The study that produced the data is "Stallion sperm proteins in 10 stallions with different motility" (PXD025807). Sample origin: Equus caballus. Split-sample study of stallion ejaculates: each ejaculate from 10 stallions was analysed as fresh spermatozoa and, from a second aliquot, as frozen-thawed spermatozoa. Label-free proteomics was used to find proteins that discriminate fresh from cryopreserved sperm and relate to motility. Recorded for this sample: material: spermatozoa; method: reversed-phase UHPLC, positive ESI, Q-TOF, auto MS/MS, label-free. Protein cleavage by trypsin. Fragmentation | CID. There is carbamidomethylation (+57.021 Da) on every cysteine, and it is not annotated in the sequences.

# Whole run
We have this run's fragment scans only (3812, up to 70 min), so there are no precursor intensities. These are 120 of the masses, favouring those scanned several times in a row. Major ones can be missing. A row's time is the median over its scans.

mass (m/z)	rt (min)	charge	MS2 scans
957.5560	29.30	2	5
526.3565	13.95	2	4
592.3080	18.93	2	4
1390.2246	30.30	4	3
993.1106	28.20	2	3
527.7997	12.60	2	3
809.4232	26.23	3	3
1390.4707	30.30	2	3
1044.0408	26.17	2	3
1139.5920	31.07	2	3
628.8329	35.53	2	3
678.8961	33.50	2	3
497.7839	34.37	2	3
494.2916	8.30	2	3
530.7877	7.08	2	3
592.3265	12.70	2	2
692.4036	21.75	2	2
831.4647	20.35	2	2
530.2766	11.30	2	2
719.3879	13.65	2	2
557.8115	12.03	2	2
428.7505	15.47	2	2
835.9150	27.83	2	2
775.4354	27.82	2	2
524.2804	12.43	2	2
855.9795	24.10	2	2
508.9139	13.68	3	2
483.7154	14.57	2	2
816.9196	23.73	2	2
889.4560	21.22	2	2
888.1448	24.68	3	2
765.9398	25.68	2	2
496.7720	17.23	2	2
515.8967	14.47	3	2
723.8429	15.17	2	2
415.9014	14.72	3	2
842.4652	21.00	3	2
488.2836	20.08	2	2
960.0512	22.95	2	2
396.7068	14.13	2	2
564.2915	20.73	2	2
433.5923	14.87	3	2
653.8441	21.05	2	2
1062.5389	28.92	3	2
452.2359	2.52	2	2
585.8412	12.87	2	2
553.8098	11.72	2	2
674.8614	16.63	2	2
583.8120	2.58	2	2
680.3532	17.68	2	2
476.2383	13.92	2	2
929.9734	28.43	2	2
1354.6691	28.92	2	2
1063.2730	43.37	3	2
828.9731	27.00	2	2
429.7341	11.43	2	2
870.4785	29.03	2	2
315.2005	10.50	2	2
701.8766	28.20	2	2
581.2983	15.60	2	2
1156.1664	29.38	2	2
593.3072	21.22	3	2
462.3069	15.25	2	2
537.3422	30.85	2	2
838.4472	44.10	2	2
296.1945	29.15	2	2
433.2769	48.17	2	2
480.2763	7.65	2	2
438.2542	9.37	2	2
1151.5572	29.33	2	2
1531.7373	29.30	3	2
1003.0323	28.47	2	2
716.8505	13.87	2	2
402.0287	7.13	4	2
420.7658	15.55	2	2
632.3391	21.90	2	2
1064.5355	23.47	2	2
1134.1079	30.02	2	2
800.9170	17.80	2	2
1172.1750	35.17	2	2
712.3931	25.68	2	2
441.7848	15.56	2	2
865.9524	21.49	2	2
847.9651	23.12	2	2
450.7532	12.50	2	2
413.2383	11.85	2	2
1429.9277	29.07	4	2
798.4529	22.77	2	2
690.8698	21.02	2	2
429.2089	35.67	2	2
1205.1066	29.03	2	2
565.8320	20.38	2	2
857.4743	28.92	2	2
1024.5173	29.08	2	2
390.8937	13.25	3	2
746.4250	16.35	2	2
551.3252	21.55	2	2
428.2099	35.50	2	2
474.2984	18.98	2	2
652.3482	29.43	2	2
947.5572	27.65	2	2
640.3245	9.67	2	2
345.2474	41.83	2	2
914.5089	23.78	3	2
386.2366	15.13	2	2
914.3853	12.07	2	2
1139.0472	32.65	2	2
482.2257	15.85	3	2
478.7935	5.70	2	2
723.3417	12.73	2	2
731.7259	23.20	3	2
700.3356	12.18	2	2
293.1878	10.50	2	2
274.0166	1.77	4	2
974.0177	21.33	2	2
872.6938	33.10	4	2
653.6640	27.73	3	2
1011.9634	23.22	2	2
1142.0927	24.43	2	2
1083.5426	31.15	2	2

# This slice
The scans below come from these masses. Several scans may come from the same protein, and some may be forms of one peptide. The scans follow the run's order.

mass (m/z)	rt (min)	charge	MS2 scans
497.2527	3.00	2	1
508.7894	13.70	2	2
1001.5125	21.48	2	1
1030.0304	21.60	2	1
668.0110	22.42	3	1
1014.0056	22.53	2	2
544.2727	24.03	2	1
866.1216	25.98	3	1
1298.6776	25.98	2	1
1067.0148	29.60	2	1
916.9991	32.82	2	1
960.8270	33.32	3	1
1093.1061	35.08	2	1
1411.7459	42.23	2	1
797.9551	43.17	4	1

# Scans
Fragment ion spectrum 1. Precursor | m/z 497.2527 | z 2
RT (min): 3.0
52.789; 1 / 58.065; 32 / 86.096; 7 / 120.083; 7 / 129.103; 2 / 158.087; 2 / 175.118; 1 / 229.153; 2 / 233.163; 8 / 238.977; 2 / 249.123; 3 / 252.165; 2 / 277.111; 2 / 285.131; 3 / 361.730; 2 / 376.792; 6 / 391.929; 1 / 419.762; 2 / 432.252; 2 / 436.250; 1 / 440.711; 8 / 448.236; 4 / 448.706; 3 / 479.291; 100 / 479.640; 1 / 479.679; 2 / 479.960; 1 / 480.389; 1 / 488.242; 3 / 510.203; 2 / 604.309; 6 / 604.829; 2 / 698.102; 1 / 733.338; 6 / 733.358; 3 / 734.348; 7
Ion assignments:
y1 +R	175.118
y3 +KE	432.252
y5 +GD	604.309
y6 +E	733.338
y7++ +F	440.711
a2	233.163
prec-H2O++	488.242
immonium L/I	86.096
immonium F	120.083
Best candidate: LFEGDKER 99%

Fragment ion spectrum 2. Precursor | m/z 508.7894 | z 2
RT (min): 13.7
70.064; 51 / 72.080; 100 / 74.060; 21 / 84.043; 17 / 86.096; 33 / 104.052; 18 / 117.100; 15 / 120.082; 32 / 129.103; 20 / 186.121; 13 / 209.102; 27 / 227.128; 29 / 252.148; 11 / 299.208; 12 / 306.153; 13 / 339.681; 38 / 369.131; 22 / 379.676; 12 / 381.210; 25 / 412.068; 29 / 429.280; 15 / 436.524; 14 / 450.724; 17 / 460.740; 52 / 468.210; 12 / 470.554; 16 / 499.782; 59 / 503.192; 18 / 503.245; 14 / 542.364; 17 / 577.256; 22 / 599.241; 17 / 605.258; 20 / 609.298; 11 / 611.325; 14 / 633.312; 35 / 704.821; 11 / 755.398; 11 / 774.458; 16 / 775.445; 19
Ion assignments:
y4	429.280
y5 +L	542.364
y7 +TM	774.458
y1-H2O	129.103
b7-H2O	755.398
prec-H2O++	499.782
internal-LGK	299.208
immonium P	70.064
immonium T	74.060
immonium E-H2O	84.043
immonium L/I	86.096
immonium M	104.052
Best candidate: ELTMLGKPK 90%

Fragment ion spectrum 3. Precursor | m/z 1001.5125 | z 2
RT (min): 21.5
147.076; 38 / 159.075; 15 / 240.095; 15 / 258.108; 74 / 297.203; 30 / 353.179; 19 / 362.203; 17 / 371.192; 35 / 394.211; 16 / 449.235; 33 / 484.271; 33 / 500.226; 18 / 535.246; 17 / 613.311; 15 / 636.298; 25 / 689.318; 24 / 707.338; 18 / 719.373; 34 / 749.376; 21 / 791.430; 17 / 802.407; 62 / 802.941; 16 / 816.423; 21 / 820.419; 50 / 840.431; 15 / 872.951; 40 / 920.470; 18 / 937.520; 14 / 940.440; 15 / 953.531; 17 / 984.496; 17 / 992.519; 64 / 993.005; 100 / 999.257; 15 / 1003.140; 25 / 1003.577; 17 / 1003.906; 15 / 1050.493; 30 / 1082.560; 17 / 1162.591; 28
Ion assignments:
y3 +QSK	362.203
y4 +S	449.235
y7 +DKV	791.430
y8 +E	920.470
y10 +IE	1162.591
y14++	816.423
b2 +EQ	258.108
b3 +L	371.192
b4 +I	484.271
b5 +E	613.311
b7 +NL	840.431
b8 +I	953.531
b9 +E	1082.560
b2-H2O	240.095
b3-H2O	353.179
b12-NH3++	719.373
prec-H2O++	992.519
prec-NH3++	993.005
Best candidate: EQLIENLIEEDKVSQSK 99%

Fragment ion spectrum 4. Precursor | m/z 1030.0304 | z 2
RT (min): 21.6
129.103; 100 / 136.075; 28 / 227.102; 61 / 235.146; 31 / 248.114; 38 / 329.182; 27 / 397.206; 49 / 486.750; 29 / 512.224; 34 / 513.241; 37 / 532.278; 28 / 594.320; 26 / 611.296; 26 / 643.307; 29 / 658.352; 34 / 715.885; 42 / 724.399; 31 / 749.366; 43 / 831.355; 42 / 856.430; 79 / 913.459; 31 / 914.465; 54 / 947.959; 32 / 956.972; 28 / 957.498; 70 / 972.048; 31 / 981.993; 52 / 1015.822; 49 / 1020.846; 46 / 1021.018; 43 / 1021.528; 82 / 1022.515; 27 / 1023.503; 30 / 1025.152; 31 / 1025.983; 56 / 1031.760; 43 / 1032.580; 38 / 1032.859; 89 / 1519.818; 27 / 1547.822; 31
Ion assignments:
y3 +YSK	397.206
y4 +D	512.224
y5 +V	611.296
y13++	749.366
y15++ +TL	856.430
b14	1547.822
b16++ +DY	913.459
b17++ +S	956.972
y8-NH3	957.498
b6-H2O	658.352
b13-H2O++	715.885
b17-H2O++	947.959
a14	1519.818
prec-H2O++	1021.018
prec-NH3++	1021.528
internal-TLN	329.182
immonium Y	136.075
Best candidate: FSLTLNTNHGHILVDYSK 90%

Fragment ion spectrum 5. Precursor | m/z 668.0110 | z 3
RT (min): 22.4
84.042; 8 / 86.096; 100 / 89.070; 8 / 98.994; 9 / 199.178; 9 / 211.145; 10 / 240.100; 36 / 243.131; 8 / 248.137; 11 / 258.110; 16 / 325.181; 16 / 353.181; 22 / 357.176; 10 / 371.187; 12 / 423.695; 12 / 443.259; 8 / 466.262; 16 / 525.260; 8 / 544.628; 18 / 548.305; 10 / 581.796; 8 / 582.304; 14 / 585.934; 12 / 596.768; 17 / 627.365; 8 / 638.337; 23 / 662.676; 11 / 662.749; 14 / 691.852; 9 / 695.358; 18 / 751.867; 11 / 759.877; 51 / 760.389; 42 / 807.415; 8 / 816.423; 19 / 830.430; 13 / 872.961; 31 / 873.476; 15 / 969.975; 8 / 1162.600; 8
Same neutral mass as scan 3, at another charge. Recurring here: that scan's b2, b3, y10 and y14++.
Ion assignments:
y5	548.305
y9++	525.260
y10 +I	1162.600
y10++	581.796
y11++ +L	638.337
y12++ +N	695.358
y13++ +E	759.877
y14++ +I	816.423
y15++ +L	872.961
b2 +EQ	258.110
b3 +L	371.187
y14-H2O++	807.415
b2-H2O	240.100
b3-H2O	353.181
b4-H2O	466.262
internal-IE	243.131
internal-IEN	357.176
internal-KVSQ	443.259
immonium L/I	86.096
Best candidate: EQLIENLIEEDKVSQSK 99%

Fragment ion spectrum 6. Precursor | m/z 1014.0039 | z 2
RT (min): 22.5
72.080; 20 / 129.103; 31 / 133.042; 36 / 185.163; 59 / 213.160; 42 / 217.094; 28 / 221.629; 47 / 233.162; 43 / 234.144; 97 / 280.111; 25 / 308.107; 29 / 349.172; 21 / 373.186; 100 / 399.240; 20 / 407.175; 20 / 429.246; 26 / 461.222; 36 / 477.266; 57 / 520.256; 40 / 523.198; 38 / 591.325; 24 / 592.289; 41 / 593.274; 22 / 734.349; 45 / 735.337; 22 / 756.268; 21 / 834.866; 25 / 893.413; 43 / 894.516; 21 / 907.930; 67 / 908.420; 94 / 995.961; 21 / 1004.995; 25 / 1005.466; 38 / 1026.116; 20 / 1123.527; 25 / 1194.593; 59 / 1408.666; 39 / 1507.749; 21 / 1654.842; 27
Ion assignments:
y2 +SK	234.144
y3 +D	349.172
y4 +K	477.266
y5 +D	592.289
y8 +TAE	893.413
y11 +STL	1194.593
y13 +DV	1408.666
y14 +V	1507.749
y15 +F	1654.842
y16++ +C	907.930
b2 +VI	213.160
b3 +C	373.186
b4 +F	520.256
b6 +VD	734.349
y1-H2O	129.103
a2	185.163
prec-H2O++	1004.995
internal-CF-CO	280.111
internal-CF	308.107
internal-CFV	407.175
immonium V	72.080
immonium C(cam)	133.042
Best candidate: VICFVDVSTLTAEDKDSK 99%

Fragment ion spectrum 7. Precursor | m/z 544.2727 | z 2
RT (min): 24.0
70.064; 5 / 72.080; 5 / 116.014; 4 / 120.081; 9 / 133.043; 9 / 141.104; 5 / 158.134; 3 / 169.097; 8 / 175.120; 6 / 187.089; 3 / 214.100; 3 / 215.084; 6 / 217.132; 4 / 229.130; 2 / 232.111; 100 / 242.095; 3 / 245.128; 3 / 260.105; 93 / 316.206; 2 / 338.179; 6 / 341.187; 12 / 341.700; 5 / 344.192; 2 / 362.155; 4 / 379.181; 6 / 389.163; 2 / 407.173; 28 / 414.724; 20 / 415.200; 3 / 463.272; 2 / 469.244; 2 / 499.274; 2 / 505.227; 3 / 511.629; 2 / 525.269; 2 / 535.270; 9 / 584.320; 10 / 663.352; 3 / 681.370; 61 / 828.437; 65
Ion assignments:
y1 +R	175.120
y2 +Y	338.179
y4 +FV	584.320
y5 +P	681.370
y5++	341.187
y6 +F	828.437
y6++	414.724
b2 +CV	260.105
b3 +F	407.173
b2-H2O	242.095
b3-H2O	389.163
a1	133.043
a2	232.111
a3	379.181
prec-H2O++	535.270
internal-FP-CO	217.132
internal-FP	245.128
immonium P	70.064
immonium V	72.080
immonium F	120.081
Best candidate: CVFPFVYR 98%

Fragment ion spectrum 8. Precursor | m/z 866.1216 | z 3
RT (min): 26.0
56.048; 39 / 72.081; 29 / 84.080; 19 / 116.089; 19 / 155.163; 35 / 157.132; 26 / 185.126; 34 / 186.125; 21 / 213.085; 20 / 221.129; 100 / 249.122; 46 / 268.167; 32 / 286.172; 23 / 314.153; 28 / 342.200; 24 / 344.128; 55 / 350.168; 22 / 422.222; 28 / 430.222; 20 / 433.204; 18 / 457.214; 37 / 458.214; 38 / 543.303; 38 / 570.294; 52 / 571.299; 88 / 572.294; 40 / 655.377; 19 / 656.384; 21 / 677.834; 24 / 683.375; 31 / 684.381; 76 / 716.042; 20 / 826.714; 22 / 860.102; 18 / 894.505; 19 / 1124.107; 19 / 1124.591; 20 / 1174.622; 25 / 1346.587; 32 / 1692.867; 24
Ion assignments:
y16++	894.505
y20++	1124.107
y21++ +T	1174.622
b2 +TF	249.122
b3 +T	350.168
b4-H2O	433.204
a2	221.129
prec-H2O+++	860.102
immonium K-NH3	84.080
Best candidate: TFTTQETITNAETAKEWLLLSAK 60% or something else 40%

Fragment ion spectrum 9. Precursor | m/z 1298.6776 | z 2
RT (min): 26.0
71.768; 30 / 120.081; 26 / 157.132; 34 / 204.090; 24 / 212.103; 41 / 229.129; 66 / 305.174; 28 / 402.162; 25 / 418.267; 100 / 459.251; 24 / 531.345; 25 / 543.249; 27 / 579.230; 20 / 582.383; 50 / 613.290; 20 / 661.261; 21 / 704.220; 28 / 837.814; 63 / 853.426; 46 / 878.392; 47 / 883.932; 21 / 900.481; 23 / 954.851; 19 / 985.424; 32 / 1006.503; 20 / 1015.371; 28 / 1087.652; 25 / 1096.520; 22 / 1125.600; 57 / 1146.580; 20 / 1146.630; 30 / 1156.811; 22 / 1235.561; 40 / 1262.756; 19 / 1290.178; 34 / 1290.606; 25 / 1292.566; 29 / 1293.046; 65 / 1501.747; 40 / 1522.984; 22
Ion assignments:
y4	418.267
y5 +L	531.345
y9	1087.652
b16++	883.932
b20++	1146.580
prec-NH3++	1290.178
immonium F	120.081
Best candidate: TFTTQETITNAETAKEWLLLSAK 60% or something else 40%

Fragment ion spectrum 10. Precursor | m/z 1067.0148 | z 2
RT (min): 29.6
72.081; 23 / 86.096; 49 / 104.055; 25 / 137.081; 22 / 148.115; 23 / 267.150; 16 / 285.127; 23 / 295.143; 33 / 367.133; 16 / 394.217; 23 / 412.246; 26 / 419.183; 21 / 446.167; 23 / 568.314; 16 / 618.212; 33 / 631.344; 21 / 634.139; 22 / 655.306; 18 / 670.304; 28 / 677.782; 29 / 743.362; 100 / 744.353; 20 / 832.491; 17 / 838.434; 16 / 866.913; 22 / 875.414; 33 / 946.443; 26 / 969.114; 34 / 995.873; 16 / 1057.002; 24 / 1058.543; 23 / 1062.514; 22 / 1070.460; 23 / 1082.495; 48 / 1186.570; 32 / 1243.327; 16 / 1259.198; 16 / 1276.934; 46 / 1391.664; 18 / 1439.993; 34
Ion assignments:
y6	743.362
y9 +HAM	1082.495
b2 +FF	295.143
b3 +V	394.217
b13++	744.353
y12-H2O	1391.664
a2	267.150
internal-LCGD	446.167
immonium V	72.081
immonium L/I	86.096
immonium M	104.055
Best candidate: FFVLCGDLVHAMPGMPWR 90%

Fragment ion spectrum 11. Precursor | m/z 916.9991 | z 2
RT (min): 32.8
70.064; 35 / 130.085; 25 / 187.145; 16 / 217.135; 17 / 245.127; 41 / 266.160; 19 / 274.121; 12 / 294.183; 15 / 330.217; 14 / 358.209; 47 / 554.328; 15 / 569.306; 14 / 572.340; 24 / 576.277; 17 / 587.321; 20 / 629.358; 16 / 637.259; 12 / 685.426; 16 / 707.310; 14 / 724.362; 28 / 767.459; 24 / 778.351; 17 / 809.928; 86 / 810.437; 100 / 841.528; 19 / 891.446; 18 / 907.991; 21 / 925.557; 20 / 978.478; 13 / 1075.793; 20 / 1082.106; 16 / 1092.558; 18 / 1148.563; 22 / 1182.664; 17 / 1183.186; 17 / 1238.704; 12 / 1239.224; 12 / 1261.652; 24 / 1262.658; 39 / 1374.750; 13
Ion assignments:
y4	576.277
y5 +M	707.310
y6 +A	778.351
y7 +I	891.446
y10 +GSL	1148.563
y11 +L	1261.652
y12 +I	1374.750
y14++ +PF	809.928
b5	572.340
b6 +L	685.426
y1-NH3	130.085
y2-H2O	266.160
b3-H2O	294.183
b5-H2O	554.328
a2	187.145
prec-H2O++	907.991
internal-PFI	358.209
immonium P	70.064
Best candidate: LTPFILGSLIAMYEHK 99%

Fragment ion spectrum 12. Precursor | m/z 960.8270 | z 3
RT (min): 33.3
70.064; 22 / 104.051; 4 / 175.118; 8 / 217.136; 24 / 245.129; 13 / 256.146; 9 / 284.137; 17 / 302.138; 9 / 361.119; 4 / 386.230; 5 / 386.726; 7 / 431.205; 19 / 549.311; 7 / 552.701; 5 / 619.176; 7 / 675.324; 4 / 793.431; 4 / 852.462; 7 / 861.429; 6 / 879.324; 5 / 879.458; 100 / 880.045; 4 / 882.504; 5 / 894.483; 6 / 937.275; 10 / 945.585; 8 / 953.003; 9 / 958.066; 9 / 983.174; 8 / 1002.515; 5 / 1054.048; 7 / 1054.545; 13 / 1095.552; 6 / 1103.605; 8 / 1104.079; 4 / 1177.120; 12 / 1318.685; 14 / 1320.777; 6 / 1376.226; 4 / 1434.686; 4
Ion assignments:
y1 +R	175.118
y15++	953.003
y17++ +SD	1054.048
y18++ +V	1103.605
y19++ +F	1177.120
y21++ +PW	1318.685
y21+++	879.458
b2 +MI	245.129
b5 +PWF	675.324
b7 +VS	861.429
y12-H2O++	793.431
a2	217.136
internal-PWF	431.205
immonium P	70.064
immonium M	104.051
y17++ isotope	1054.545
Best candidate: MIPWFVSDTTVRDFNWLIEQVKR 90%

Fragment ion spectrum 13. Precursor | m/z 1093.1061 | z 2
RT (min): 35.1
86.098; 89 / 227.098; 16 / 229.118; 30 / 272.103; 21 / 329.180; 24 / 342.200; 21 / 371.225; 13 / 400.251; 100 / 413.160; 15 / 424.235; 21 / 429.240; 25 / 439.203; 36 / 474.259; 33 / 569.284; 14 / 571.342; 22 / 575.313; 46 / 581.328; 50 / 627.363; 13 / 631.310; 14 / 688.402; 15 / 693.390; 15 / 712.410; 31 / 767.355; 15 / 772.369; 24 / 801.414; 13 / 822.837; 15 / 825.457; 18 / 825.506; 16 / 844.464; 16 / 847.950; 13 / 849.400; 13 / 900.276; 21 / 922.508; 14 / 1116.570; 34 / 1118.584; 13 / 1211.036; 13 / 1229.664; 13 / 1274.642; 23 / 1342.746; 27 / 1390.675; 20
Ion assignments:
y4	474.259
y5 +T	575.313
y6 +L	688.402
y7 +H	825.457
y9 +QY	1116.570
y10 +I	1229.664
y11 +L	1342.746
y16++	922.508
b2 +DL	229.118
b3 +I	342.200
b7	712.410
y3-NH3	329.180
b6-H2O	581.328
b15-NH3++	847.950
internal-IVSA	371.225
immonium L/I	86.098
Best candidate: DLIVSALMLIQYHLTQQAK 99%

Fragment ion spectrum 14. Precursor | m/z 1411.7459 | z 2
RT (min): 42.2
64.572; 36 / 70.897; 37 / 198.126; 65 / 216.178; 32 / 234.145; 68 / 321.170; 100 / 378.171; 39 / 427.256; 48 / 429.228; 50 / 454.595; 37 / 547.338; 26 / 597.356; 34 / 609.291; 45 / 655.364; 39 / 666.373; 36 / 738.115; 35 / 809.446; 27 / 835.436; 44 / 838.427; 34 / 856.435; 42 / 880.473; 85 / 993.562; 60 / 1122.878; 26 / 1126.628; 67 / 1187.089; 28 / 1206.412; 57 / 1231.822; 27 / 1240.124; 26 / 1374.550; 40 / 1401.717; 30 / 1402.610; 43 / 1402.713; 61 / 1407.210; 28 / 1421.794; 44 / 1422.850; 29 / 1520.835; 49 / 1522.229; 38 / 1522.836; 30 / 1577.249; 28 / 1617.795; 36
Ion assignments:
y2 +SK	234.145
y5 +LLS	547.338
y7 +DF	809.446
y8 +A	880.473
y9 +L	993.562
y13	1421.794
y14 +V	1520.835
b4	427.256
b6 +LD	655.364
b8 +NS	856.435
b13	1401.717
b15 +TD	1617.795
b8-H2O	838.427
Best candidate: VDIVLDNSGFELVTDLVLADFLLSSK 90%

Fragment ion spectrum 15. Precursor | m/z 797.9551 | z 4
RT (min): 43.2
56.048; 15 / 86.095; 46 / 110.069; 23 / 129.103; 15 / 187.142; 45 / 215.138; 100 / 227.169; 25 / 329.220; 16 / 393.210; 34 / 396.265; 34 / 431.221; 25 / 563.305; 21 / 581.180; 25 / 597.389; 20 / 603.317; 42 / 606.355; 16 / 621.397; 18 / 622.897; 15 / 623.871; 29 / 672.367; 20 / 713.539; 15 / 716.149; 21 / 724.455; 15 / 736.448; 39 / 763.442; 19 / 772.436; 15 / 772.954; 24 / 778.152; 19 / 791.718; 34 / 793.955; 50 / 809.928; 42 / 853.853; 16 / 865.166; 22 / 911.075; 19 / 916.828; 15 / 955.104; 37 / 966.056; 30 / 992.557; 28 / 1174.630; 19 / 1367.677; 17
Ion assignments: no assignments
Best candidate: no confident match

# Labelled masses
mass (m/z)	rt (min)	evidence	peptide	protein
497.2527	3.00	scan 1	LFEGDKER	GPI
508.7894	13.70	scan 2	ELTMLGKPK	TFAM
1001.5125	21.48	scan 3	EQLIENLIEEDKVSQSK	LDHC
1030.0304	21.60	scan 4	FSLTLNTNHGHILVDYSK	GPI
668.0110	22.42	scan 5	EQLIENLIEEDKVSQSK	LDHC
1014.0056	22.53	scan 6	VICFVDVSTLTAEDKDSK	AKAP4
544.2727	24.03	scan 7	CVFPFVYR	Fibronectin type-II domain-containing protein (A0A3Q2I719)
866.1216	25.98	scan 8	TFTTQETITNAETAKEWLLLSAK (uncertain)	GPI, if the peptide is right
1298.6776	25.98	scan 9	TFTTQETITNAETAKEWLLLSAK (uncertain)	GPI, if the peptide is right
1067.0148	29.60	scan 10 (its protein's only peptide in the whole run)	FFVLCGDLVHAMPGMPWR	Serine/threonine-protein phosphatase CPPED1 (A0A3Q2I7F6) (rests on one peptide)
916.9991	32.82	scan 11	LTPFILGSLIAMYEHK	GPI
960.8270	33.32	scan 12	MIPWFVSDTTVRDFNWLIEQVKR	ARMT1
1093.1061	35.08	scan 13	DLIVSALMLIQYHLTQQAK	AKAP4
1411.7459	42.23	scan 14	VDIVLDNSGFELVTDLVLADFLLSSK	ARMT1
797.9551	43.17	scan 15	unlabelled	-

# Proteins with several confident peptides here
- Scans 1, 4 and 11: 3 peptides of Glucose-6-phosphate isomerase (GPI, A0A9L0SXU9). These scans cover residues 117-124, 128-145 and 570-585 of its 646 residues. Scans 8 and 9 may belong here too.
- Scans 6 and 13: 2 peptides of A-kinase anchoring protein 4 (AKAP4, F6Y5Z4). These scans cover residues 33-50 and 535-553 of its 848 residues.
- Scans 12 and 14: 2 peptides of Sugar phosphate phosphatase (ARMT1, F6UY34). These scans cover residues 321-346 and 357-379 of its 514 residues.